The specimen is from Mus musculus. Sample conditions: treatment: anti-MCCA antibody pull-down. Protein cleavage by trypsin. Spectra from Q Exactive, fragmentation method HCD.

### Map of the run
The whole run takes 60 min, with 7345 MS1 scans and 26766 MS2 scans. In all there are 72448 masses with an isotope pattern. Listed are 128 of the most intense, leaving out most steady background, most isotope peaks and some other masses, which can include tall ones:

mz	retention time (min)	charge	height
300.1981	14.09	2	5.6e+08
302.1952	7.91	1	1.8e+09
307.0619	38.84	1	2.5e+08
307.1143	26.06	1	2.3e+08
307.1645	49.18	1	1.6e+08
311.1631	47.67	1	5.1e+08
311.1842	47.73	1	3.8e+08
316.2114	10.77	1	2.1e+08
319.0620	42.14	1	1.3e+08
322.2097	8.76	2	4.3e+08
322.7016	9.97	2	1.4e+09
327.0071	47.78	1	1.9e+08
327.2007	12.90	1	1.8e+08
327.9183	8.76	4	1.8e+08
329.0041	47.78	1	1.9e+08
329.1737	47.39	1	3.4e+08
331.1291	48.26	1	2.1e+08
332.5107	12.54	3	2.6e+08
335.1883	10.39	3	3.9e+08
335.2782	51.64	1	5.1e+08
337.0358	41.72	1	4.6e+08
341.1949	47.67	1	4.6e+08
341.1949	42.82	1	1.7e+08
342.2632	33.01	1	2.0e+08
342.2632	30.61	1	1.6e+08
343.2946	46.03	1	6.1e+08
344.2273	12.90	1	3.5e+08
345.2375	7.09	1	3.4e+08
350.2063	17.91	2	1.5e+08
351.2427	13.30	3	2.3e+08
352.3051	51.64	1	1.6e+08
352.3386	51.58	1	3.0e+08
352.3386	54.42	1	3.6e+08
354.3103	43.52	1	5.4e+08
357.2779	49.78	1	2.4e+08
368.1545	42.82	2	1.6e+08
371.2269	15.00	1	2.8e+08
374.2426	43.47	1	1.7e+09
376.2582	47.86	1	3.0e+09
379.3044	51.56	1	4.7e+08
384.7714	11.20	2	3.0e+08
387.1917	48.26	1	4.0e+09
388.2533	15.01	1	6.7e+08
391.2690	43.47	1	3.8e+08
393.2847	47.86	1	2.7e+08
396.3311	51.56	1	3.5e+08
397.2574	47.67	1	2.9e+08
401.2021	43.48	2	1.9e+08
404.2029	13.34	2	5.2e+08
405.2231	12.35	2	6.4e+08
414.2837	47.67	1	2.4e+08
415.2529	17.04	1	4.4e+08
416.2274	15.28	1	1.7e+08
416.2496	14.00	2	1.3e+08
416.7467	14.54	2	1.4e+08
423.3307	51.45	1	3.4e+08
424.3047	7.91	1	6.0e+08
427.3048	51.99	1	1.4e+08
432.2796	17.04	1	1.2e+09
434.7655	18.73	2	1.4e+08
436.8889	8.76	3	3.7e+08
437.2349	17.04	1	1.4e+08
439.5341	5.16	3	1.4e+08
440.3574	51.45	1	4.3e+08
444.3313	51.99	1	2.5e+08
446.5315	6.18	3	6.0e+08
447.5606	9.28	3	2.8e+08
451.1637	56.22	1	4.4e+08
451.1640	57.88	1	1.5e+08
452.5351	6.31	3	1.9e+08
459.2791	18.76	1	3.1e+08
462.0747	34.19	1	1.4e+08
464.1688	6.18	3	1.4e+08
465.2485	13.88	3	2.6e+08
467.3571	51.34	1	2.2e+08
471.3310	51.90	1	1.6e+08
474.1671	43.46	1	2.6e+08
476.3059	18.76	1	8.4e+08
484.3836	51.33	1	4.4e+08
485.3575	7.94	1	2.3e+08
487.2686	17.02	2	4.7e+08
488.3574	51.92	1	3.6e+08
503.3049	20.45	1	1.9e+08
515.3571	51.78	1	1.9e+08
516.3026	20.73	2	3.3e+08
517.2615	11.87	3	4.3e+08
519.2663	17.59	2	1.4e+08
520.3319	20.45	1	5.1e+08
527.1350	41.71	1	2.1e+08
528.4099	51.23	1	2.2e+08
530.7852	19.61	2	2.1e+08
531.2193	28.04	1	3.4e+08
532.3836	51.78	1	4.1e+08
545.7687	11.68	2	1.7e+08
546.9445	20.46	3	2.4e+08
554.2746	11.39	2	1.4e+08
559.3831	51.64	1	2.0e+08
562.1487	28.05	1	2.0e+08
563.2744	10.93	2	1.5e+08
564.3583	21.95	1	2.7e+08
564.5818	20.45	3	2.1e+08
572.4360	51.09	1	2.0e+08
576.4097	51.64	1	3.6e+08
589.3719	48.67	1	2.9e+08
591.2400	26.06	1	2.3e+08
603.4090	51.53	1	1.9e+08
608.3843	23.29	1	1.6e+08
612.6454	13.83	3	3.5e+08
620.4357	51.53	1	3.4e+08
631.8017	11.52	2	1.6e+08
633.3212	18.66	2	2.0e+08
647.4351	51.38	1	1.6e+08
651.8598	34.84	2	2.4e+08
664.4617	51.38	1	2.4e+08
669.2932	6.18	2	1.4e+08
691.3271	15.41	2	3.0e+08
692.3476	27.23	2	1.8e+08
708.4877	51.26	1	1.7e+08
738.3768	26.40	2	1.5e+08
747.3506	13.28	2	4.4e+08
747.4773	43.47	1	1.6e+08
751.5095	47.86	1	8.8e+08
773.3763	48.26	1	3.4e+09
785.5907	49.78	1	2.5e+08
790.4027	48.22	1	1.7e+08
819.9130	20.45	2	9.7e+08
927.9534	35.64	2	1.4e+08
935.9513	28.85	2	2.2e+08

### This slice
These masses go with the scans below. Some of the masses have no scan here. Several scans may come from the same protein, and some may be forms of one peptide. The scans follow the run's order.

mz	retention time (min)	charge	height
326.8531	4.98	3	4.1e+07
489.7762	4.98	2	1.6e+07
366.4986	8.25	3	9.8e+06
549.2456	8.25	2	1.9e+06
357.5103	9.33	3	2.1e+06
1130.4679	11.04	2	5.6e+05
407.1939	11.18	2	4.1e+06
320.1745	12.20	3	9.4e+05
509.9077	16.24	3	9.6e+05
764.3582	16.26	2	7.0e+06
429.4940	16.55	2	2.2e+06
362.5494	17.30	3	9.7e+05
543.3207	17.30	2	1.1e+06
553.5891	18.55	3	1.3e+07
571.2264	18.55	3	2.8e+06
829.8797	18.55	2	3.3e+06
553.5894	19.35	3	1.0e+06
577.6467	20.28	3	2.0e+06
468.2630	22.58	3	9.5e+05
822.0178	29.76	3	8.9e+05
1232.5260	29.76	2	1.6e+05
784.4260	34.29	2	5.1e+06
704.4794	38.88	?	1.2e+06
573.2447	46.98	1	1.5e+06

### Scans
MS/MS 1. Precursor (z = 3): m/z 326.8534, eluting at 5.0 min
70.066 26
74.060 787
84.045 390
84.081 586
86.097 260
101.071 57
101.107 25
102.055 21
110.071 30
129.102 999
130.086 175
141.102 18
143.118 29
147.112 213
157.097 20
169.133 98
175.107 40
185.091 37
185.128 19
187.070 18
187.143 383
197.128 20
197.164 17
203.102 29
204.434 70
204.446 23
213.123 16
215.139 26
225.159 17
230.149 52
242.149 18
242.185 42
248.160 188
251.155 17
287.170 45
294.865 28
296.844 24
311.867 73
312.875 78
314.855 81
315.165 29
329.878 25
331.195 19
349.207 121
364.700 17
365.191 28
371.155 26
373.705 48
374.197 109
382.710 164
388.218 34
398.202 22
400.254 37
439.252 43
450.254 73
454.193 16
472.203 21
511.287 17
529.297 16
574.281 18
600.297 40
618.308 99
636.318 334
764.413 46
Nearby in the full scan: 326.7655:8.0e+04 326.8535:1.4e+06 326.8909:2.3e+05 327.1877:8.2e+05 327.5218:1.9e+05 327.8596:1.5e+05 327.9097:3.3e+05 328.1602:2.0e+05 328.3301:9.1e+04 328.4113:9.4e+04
Fragment matches:
74.060	y1(2+)
84.045	Imm-E-H2O
84.081	Imm-K-NH3
86.097	Imm-L/I
101.107	Imm-K
102.055	Imm-E
129.102	y1-H2O
130.086	y1-NH3
147.112	y1
175.107	y3(2+)
185.091	internal TT-H2O
187.070	internal GE
187.143	a2
197.128	b2-H2O
203.102	internal TT
215.139	b2
230.149	y2-H2O
242.185	internal LK
248.160	y2
315.165	internal KGE
331.195	y3-H2O
349.207	y3
373.705	y7-H2O(2+)
374.197	y7-NH3(2+)
382.710	y7(2+)
400.254	b4
439.252	y8(2+)
450.254	y4
511.287	b5-H2O
529.297	b5
618.308	y6-H2O
636.318	y6
764.413	y7
Call: TLKGETTTK
Probability: 0.99
Alternative assignments: n/a

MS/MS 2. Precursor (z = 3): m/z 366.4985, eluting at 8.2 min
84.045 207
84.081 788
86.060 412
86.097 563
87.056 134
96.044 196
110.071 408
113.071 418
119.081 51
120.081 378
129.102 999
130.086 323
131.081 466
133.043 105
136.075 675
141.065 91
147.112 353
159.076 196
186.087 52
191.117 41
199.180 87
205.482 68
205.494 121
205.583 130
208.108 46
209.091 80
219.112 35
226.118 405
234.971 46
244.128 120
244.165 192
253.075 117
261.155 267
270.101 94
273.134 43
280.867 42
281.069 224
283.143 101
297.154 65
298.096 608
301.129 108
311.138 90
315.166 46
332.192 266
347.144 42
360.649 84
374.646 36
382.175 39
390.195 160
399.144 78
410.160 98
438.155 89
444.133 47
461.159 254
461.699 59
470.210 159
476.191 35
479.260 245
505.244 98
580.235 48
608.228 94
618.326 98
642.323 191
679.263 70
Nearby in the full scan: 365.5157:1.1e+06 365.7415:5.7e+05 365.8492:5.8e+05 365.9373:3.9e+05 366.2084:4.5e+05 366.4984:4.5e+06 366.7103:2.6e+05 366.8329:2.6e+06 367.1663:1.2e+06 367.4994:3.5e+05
Fragment matches:
84.081	Imm-K-NH3
87.056	Imm-N
110.071	Imm-H
120.081	Imm-F
129.102	y1-H2O
130.086	y1-NH3
131.081	y2(2+)
133.043	Imm-C(cam)
136.075	Imm-Y
141.065	b2-H2O
147.112	y1
159.076	b2
244.128	y2-NH3
261.155	y2
315.166	y3-NH3
332.192	y3
374.646	b6-H2O(2+)
382.175	internal YFA
390.195	y6(2+)
399.144	internal TC(cam)H
410.160	b7-H2O(2+)
438.155	b4-H2O
461.159	internal C(cam)HY
461.699	y7-NH3(2+)
470.210	y7(2+)
476.191	b8(2+)
479.260	y4
608.228	internal C(cam)HYF
642.323	y5
Call: GTC(cam)HYFANK
Probability: 0.99
Alternative assignments: n/a

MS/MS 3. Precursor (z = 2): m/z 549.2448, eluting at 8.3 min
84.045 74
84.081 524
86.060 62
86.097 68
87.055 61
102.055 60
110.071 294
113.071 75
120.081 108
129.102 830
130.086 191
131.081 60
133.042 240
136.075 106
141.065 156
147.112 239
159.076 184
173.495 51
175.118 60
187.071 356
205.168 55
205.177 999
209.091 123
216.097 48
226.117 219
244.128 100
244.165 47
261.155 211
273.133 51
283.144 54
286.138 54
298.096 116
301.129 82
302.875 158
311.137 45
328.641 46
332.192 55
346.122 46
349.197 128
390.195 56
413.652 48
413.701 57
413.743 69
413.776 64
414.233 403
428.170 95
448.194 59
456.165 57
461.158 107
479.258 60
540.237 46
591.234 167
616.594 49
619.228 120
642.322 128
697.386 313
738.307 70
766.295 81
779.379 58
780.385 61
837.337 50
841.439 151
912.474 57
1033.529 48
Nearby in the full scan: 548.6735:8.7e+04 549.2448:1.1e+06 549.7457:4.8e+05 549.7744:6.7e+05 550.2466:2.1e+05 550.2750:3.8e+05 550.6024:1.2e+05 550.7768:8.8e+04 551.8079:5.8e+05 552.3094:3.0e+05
The same neutral mass as scan 2, at another charge and at about the same time. The peaks in common include that scan's b2, y1, y2, y3, y4, y5 and y6(2+).
Fragment matches:
84.081	Imm-K-NH3
87.055	Imm-N
110.071	Imm-H
120.081	Imm-F
129.102	y1-H2O
130.086	y1-NH3
131.081	a2
133.042	Imm-C(cam)
136.075	Imm-Y
141.065	b2-H2O
147.112	y1
159.076	b2
244.128	y2-NH3
261.155	y2
332.192	y3
390.195	y6(2+)
428.170	a4
448.194	internal HYF
456.165	b4
461.158	internal C(cam)HY
479.258	y4
540.237	precursor-H2O(2+)
591.234	a5
619.228	b5
642.322	y5
766.295	b6
779.379	y6
837.337	b7
Call: GTC(cam)HYFANK
Probability: 0.99
Alternative assignments: n/a

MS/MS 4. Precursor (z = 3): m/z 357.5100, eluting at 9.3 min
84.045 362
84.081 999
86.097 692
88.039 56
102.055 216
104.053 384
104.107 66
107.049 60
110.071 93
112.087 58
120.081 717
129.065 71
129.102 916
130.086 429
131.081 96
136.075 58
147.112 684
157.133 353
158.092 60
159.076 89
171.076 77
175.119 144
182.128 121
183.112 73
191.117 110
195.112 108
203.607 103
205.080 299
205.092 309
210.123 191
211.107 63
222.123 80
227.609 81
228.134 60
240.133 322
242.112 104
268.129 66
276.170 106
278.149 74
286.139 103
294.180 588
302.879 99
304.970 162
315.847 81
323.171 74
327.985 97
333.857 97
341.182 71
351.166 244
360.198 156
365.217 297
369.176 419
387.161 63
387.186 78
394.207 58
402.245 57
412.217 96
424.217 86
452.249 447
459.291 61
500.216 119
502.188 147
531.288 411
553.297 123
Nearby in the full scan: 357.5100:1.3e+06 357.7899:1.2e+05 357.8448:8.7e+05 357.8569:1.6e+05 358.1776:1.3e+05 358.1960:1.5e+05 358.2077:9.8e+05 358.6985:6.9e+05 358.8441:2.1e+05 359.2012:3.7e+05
Fragment matches:
84.045	Imm-E-H2O
84.081	Imm-K-NH3
102.055	a1
104.053	Imm-M
120.081	Imm-F
129.102	y1-H2O
130.086	y1-NH3
147.112	y1
183.112	y3(2+)
240.133	b2-H2O
276.170	y2-H2O
294.180	y2
365.217	y3
369.176	b3-H2O
387.186	b3
452.249	y4
500.216	b4-H2O
553.297	y5
Call: EKEMTSAFK
Probability: 0.99
Alternative assignments: n/a

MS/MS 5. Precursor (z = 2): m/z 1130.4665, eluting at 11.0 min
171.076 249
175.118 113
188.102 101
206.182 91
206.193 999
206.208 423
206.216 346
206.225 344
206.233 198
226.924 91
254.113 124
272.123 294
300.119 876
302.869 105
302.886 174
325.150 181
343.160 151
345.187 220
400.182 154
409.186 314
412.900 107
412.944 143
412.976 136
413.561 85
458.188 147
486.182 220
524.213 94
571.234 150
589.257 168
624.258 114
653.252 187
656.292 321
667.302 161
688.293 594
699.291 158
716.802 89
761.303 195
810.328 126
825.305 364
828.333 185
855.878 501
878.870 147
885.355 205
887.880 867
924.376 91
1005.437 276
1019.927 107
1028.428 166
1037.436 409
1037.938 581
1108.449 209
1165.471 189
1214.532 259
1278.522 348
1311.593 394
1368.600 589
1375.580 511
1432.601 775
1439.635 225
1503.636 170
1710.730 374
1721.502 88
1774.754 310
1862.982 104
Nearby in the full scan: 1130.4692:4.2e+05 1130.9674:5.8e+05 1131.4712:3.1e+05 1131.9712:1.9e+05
Fragment matches:
171.076	internal P(ox)G
175.118	y1
272.123	a3
300.119	b3
325.150	internal GPP(ox)G
343.160	internal P(ox)GTA
345.187	y3-CH4SO
400.182	internal P(ox)GTAG
409.186	y3
458.188	a5
486.182	b5
524.213	y4
571.234	internal P(ox)GEP(ox)GT
589.257	y5-CH4SO
653.252	y5
656.292	y13-CH4SO(2+)
688.293	y13(2+)
716.802	y14(2+)
761.303	y7-CH4SO
810.328	b9-H2O
825.305	y7
828.333	b9
855.878	y18-CH4SO(2+)
878.870	y18-H2O(2+)
885.355	b10
887.880	y18(2+)
924.376	y8
1005.437	y21-CH4SO(2+)
1028.428	y21-H2O(2+)
1037.436	y21(2+)
1037.938	y21(2+) isotope
1108.449	y10
1165.471	y11
1214.532	y12-CH4SO
1278.522	y12
1368.600	y14-CH4SO
1375.580	y13
1432.601	y14
1439.635	y15-CH4SO
1503.636	y15
1774.754	y18
Call: GEP(ox)GEP(ox)GTAGPP(ox)GPSVGDEDSM(ox)R
Probability: 0.70
Alternative assignments: n/a

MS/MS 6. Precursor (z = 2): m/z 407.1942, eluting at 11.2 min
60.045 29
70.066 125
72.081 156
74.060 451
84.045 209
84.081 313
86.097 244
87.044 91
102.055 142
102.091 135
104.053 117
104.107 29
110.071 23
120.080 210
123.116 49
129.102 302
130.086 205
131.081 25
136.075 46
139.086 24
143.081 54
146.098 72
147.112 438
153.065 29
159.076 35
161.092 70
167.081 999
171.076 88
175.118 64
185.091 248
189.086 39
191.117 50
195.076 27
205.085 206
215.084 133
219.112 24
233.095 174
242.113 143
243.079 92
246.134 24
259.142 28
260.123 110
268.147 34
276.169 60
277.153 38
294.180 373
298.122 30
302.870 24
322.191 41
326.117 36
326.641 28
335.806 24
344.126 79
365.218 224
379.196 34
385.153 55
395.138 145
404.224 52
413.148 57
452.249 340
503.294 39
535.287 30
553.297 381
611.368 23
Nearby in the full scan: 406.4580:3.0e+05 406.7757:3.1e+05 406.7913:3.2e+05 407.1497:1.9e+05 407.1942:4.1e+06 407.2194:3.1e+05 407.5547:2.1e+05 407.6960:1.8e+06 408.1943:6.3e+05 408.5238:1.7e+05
Against scan 4, the neutral mass is about 257.13 Da lighter. Recurring here: that scan's y1, y2, y3, y4 and y5.
Fragment matches:
60.045	Imm-S
74.060	Imm-T
84.045	Imm-E-H2O
84.081	Imm-K-NH3
102.055	a1
104.053	Imm-M
120.080	Imm-F
129.102	y1-H2O
130.086	y1-NH3
147.112	y1
233.095	a2
242.113	internal TSA-H2O
243.079	b2-H2O
260.123	internal TSA
268.147	y5-H2O(2+)
276.169	y2-H2O
277.153	y5(2+)
294.180	y2
344.126	b3-H2O
365.218	y3
452.249	y4
535.287	y5-H2O
553.297	y5
Call: EMTSAFK
Probability: 0.99
Alternative assignments: n/a

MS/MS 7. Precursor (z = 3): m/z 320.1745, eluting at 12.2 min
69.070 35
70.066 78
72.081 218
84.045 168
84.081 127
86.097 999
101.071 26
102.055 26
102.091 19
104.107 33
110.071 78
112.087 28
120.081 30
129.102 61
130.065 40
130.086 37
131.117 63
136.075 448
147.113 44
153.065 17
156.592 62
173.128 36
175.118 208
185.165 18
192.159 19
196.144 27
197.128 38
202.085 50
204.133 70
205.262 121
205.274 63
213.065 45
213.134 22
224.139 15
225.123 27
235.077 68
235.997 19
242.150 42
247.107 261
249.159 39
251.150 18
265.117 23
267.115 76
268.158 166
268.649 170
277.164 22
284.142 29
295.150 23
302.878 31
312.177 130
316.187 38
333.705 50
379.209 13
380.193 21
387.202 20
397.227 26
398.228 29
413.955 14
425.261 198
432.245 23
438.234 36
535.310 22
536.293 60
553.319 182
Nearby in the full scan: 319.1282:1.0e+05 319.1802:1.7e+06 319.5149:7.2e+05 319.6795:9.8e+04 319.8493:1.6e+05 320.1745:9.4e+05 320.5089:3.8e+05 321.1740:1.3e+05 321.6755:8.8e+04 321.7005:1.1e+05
Fragment matches:
84.045	Imm-E-H2O
86.097	Imm-L/I
101.071	Imm-Q
102.055	a1
110.071	Imm-H
112.087	Imm-R-NH3
136.075	Imm-Y
156.592	y2(2+)
175.118	y1
213.134	y3(2+)
242.150	internal IQ
251.150	internal LH
265.117	a2
268.649	y4-NH3(2+)
277.164	y4(2+)
295.150	y2-NH3
312.177	y2
333.705	y5(2+)
379.209	internal QLH
425.261	y3
535.310	y4-H2O
536.293	y4-NH3
553.319	y4
Call: EYIQLHR
Probability: 0.99
Alternative assignments: n/a

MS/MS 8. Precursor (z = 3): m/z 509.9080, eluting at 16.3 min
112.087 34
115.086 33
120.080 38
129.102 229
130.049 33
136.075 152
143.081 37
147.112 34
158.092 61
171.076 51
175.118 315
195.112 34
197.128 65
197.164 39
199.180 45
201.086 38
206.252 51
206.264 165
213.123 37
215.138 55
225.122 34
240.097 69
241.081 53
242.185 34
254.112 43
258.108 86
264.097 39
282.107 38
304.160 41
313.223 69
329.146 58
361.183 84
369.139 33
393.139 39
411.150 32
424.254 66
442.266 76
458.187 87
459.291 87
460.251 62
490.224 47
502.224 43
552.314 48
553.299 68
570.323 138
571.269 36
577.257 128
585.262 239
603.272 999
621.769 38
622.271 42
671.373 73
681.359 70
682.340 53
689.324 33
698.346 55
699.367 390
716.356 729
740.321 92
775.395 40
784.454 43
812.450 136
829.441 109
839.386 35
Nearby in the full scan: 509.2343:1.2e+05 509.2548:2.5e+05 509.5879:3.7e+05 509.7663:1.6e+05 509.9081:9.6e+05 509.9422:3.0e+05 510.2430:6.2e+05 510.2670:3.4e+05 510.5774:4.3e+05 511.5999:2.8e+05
Fragment matches:
112.087	Imm-R-NH3
136.075	Imm-Y
158.092	y1-NH3
175.118	y1
361.183	y3
490.224	y4
577.257	y5
689.324	b7
740.321	y6
839.386	y7
Call: M(ox)GVQSVAVYSEADR
Probability: 0.90
Alternative assignments: n/a

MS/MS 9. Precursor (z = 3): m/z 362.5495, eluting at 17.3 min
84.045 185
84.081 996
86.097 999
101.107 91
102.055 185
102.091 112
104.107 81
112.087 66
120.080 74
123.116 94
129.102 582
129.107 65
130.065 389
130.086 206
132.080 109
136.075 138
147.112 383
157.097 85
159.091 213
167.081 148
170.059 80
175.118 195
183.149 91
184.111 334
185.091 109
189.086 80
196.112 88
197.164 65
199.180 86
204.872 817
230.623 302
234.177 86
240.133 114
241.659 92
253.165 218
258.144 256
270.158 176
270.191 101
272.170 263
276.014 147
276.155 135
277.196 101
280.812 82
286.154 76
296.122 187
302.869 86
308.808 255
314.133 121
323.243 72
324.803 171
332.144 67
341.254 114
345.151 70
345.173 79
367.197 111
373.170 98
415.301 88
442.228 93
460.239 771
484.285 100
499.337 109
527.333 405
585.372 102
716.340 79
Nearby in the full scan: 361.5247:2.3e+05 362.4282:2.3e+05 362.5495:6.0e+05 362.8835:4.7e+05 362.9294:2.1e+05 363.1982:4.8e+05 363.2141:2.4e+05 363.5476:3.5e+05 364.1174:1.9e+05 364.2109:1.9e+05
Fragment matches:
84.045	Imm-E-H2O
84.081	Imm-K-NH3
86.097	Imm-L/I
101.107	a1
102.055	Imm-E
129.102	y1-H2O
130.086	y1-NH3
147.112	y1
159.091	Imm-W
230.623	y4(2+)
258.144	y2-H2O
276.155	y2
296.122	internal PSE-H2O
314.133	internal PSE
323.243	b3-H2O
341.254	b3
345.173	y3-H2O
442.228	y4-H2O
460.239	y4
499.337	a4
527.333	b4
Call: KLVWVPSEK
Probability: 0.99
Alternative assignments: n/a

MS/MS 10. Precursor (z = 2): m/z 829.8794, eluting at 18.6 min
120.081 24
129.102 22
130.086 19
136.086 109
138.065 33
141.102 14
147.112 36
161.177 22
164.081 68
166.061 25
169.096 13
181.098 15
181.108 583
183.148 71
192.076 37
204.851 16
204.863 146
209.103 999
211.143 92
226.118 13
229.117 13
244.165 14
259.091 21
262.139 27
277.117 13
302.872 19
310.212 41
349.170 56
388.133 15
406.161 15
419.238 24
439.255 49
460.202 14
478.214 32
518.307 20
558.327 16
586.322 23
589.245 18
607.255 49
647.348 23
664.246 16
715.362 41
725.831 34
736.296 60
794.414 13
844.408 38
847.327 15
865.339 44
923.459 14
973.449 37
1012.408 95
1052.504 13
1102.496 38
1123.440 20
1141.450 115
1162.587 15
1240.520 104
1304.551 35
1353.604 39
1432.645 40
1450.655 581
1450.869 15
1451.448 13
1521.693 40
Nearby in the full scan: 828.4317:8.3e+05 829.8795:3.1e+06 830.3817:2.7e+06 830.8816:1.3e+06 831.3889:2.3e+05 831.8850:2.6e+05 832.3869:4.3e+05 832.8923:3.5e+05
Fragment matches:
120.081	Imm-F
129.102	y1-H2O
130.086	y1-NH3
141.102	internal AP-CO
147.112	y1
169.096	internal AP
181.108	a2
183.148	internal PL-CO
209.103	b2
211.143	internal PL
229.117	internal VE
259.091	internal EE
262.139	y2
277.117	internal EF
310.212	internal PLV
349.170	y3
388.133	internal EEE
406.161	internal EFE
419.238	b4
439.255	internal PLVE
460.202	y4-H2O
478.214	y4
518.307	b5
586.322	internal PLVEF
589.245	y5-H2O
607.255	y5
647.348	b6
715.362	internal PLVEFE
725.831	y12(2+)
736.296	y6
794.414	b7
847.327	y7-H2O
865.339	y7
923.459	b8
1012.408	y8
1052.504	b9
1123.440	y9-H2O
1141.450	y9
1240.520	y10
1353.604	y11
1432.645	y12-H2O
1450.655	y12
1521.693	y13
Call: HAPLVEFEEEESDK
Probability: 0.99
Alternative assignments: n/a

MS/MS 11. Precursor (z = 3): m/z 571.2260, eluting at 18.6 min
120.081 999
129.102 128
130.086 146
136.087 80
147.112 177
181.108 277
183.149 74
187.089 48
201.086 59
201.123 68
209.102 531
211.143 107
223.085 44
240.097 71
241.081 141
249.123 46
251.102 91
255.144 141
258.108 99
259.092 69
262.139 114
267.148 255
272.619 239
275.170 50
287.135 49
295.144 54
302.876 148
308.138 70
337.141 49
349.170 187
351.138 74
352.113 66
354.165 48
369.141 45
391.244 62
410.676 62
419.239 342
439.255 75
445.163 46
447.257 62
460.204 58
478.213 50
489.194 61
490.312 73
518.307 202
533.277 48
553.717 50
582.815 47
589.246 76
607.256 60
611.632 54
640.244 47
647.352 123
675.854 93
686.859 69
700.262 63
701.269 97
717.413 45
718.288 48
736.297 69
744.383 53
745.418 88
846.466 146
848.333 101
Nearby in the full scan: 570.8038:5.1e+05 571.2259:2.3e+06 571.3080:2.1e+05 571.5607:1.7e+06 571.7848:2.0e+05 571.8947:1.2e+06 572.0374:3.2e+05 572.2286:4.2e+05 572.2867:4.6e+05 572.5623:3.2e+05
Relative to scan 10, the neutral mass is about 52.91 Da heavier. Recurring here: scan 10's b4, b5, y1, y2, y3, y4, y5 and y6. Shifted by that mass: scan 10's b6 to 700.262.
Fragment matches:
120.081	Imm-F
129.102	y1-H2O
130.086	y1-NH3
147.112	y1
181.108	a2
183.149	internal PL-CO
209.102	b2
211.143	internal PL
241.081	internal EE-H2O
259.092	internal EE
262.139	y2
349.170	y3
391.244	a4
419.239	b4
460.204	y4-H2O
478.213	y4
490.312	a5
518.307	b5
589.246	y5-H2O
607.256	y5
700.262	b6
718.288	y6-H2O
736.297	y6
Call: HAPLVEFEEEESDK plus an iron(III) ion in place of three protons (+52.911 Da), site not determined
Probability: 0.90
Alternative assignments: n/a

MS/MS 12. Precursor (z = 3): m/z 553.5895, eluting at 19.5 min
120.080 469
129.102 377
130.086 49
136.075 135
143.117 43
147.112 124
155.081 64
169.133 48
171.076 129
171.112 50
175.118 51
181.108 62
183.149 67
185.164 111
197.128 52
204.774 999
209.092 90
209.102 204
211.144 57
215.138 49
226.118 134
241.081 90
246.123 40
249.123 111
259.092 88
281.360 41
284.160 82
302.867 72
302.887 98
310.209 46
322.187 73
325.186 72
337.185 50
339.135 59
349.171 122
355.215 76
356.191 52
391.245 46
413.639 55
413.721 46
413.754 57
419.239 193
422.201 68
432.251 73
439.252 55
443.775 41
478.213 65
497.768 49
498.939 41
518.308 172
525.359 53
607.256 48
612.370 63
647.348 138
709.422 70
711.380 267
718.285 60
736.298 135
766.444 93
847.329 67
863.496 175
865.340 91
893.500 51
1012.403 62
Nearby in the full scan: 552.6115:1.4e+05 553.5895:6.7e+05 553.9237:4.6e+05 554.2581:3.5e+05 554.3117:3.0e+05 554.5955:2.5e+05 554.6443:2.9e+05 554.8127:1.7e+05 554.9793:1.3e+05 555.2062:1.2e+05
Same neutral mass as scan 10, at another charge. The peaks in common include scan 10's b6, y1, y3, y4, y5, y6, y7 and y8.
Fragment matches:
120.080	Imm-F
129.102	y1-H2O
130.086	y1-NH3
147.112	y1
181.108	a2
209.102	b2
310.209	internal PLV
349.171	y3
391.245	a4
419.239	b4
439.252	internal PLVE
478.213	y4
518.308	b5
607.256	y5
647.348	b6
718.285	y6-H2O
736.298	y6
847.329	y7-H2O
865.340	y7
1012.403	y8
Call: HAPLVEFEEEESDK
Probability: 0.99
Alternative assignments: n/a

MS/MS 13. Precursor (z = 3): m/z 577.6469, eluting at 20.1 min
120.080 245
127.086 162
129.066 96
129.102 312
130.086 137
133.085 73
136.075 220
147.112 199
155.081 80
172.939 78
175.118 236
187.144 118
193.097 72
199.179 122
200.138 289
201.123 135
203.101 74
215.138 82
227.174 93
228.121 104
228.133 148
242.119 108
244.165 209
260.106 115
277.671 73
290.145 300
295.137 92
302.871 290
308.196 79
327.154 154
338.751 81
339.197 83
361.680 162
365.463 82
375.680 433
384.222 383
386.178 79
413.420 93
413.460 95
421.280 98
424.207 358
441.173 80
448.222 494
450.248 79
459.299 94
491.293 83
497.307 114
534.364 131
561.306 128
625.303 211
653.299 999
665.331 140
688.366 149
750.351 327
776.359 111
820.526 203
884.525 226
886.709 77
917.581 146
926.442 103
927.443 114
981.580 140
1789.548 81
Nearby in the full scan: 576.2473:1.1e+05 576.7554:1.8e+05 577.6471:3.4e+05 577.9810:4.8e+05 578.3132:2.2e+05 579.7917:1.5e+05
Fragment matches:
129.102	y1-H2O
130.086	y1-NH3
147.112	y1
242.119	b5(2+)
308.196	internal PPL
327.154	b7(2+)
375.680	b8(2+)
386.178	b4
421.280	internal PPLI
424.207	b9(2+)
448.222	y4
491.293	y9(2+)
534.364	internal PPLIL
561.306	y5
625.303	a7
653.299	b7
750.351	b8
884.525	y8
926.442	b10-H2O
927.443	b10-H2O isotope
981.580	y9
Call: GDRGPP(ox)GPPPLILP(ox)GMK
Probability: 0.60
Alternative assignments: GDRGPP(ox)GPPPLILPGM(ox)K (0.15)

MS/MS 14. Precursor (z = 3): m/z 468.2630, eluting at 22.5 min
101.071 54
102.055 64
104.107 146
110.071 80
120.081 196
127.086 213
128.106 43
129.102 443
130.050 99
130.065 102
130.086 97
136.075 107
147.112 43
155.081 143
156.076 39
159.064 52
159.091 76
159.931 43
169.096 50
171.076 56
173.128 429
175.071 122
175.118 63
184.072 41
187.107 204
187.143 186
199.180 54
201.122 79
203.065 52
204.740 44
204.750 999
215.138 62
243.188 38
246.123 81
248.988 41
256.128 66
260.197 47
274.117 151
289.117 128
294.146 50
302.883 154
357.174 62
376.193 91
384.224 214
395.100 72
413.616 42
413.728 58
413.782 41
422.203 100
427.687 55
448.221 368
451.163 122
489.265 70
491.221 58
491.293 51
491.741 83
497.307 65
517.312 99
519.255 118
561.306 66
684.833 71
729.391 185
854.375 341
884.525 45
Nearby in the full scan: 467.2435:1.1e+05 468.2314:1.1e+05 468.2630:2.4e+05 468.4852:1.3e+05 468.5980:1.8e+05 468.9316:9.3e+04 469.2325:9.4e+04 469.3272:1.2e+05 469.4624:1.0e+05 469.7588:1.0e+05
Fragment matches:
127.086	a2
129.102	y1-H2O
130.086	y1-NH3
147.112	y1
155.081	b2
294.146	y2
384.224	y4-CH4SO
422.203	b5
448.221	y4
491.293	y9(2+)
497.307	y5-CH4SO
519.255	b6
561.306	y5
729.391	b8
884.525	y8
Call: GPP(ox)GPPPLILPGM(ox)K
Probability: 0.50
Alternative assignments: GPP(ox)GPPPLILP(ox)GMK (0.20)

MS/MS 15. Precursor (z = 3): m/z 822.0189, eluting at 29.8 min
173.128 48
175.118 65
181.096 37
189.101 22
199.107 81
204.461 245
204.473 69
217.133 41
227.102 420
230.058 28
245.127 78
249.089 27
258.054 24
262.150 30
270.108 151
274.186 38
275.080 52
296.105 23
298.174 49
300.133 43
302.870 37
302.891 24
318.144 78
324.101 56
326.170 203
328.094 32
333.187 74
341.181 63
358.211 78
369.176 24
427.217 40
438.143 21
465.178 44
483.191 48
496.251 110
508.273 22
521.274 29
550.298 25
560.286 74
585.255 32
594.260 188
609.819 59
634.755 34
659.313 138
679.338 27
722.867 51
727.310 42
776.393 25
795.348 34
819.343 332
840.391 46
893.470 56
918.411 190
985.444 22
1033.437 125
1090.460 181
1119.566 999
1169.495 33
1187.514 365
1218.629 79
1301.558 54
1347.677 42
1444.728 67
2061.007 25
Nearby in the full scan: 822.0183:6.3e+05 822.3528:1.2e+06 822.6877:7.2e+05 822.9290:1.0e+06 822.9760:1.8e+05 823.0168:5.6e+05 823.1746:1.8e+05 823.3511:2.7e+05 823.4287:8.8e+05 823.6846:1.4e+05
Fragment matches:
175.118	y1
245.127	y2-NH3
262.150	y2
270.108	internal PGD
318.144	b3-H2O
333.187	y3
358.211	internal PFL
369.176	internal PGDV
438.143	internal YC(cam)N
465.178	b4-H2O
483.191	b4
496.251	y4
521.274	internal PFLY
585.255	y10-H2O(2+)
594.260	y10(2+)
659.313	y5
727.310	b6
776.393	b7-CH4SO
795.348	internal PFLYC(cam)N
819.343	y6
840.391	b7
918.411	y7
985.444	b8-H2O
1033.437	y8
1090.460	y9
1169.495	y10-H2O
1187.514	y10
1301.558	y11
Call: FSTM(ox)PFLYC(cam)NPGDVC(cam)YYASR
Probability: 0.99
Alternative assignments: n/a
Apparently also in the isolation window: SLPEVPETIEFEVR/2 at m/z 822.93, with y2 274.186, b3 298.174, b4 427.217, y4 550.298, y5 679.338, y7 893.470, y9 1119.566, y10 1218.629, y11 1347.677, y12 1444.728

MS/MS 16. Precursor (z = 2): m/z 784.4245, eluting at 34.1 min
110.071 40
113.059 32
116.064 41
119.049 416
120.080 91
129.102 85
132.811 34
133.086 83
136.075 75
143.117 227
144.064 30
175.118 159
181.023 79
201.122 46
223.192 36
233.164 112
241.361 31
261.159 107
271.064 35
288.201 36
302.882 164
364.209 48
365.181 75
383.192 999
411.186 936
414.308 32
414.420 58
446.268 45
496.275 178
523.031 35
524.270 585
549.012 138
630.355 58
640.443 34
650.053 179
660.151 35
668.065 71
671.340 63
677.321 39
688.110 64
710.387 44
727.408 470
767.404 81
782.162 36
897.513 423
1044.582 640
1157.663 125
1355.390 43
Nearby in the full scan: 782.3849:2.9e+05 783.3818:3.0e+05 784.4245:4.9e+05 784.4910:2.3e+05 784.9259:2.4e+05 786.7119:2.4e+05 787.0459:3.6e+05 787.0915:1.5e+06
Fragment matches:
120.080	Imm-F
175.118	y1
233.164	internal IF-CO
261.159	internal IF
288.201	y2
364.209	y7(2+)
383.192	a4
411.186	b4
446.268	y4
496.275	a5
524.270	b5
630.355	y6
671.340	b6
710.387	y7-NH3
727.408	y7
897.513	y9
1044.582	y10
1157.663	y11
Call: (pyro)-QEGIIFIGPPSSAIR
Probability: 0.99
Alternative assignments: n/a

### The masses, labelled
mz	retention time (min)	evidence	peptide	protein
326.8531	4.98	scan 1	TLKGETTTK	spg of Streptococcus sp., a contaminant
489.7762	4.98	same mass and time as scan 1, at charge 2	TLKGETTTK	spg of Streptococcus sp., a contaminant
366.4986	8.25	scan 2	GTC(cam)HYFANK	Col4a2
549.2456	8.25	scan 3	GTC(cam)HYFANK	Col4a2
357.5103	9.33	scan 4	EKEMTSAFK	Mccc1
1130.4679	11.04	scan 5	GEP(ox)GEP(ox)GTAGPP(ox)GPSVGDEDSM(ox)R (uncertain)	Col4a2, if the peptide is right
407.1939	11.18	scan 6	EMTSAFK	Mccc1
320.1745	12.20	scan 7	EYIQLHR	Vwa8
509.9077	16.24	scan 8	M(ox)GVQSVAVYSEADR	Mccc1
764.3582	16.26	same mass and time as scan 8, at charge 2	M(ox)GVQSVAVYSEADR	Mccc1
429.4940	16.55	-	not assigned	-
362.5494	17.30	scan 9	KLVWVPSEK	Myh11
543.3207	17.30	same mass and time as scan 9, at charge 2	KLVWVPSEK	Myh11
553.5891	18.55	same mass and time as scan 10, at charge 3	HAPLVEFEEEESDK	Mccc1
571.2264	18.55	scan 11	HAPLVEFEEEESDK + an iron(III) ion in place of three protons (+52.911 Da) (site open)	Mccc1
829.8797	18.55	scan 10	HAPLVEFEEEESDK	Mccc1
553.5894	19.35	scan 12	HAPLVEFEEEESDK	Mccc1
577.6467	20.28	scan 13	GDRGPP(ox)GPPPLILP(ox)GMK (uncertain)	Col4a2, if the peptide is right
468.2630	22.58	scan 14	GPP(ox)GPPPLILPGM(ox)K (only a guess)	Col4a2, if the peptide is right
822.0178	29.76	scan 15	FSTM(ox)PFLYC(cam)NPGDVC(cam)YYASR	Col4a2
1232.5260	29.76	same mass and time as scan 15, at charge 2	FSTM(ox)PFLYC(cam)NPGDVC(cam)YYASR	Col4a2
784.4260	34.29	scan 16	(pyro)-QEGIIFIGPPSSAIR	Mccc1
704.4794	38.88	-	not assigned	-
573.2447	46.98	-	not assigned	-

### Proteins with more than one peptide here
- Scans 2, 3 and 15: 2 peptides of Collagen alpha-2(IV) chain (Col4a2, P08122). These scans cover residues 1536-1555 and 1658-1666 of its 1707 residues. Scans 5, 13 and 14 may belong here too.
- Scans 4, 6, 8, 10, 11, 12 and 16: 5 peptides of Methylcrotonoyl-CoA carboxylase subunit alpha, mitochondrial (Mccc1, Q99MR8). These scans cover residues 67-80, 140-154, 515-523 and 704-717 of its 717 residues.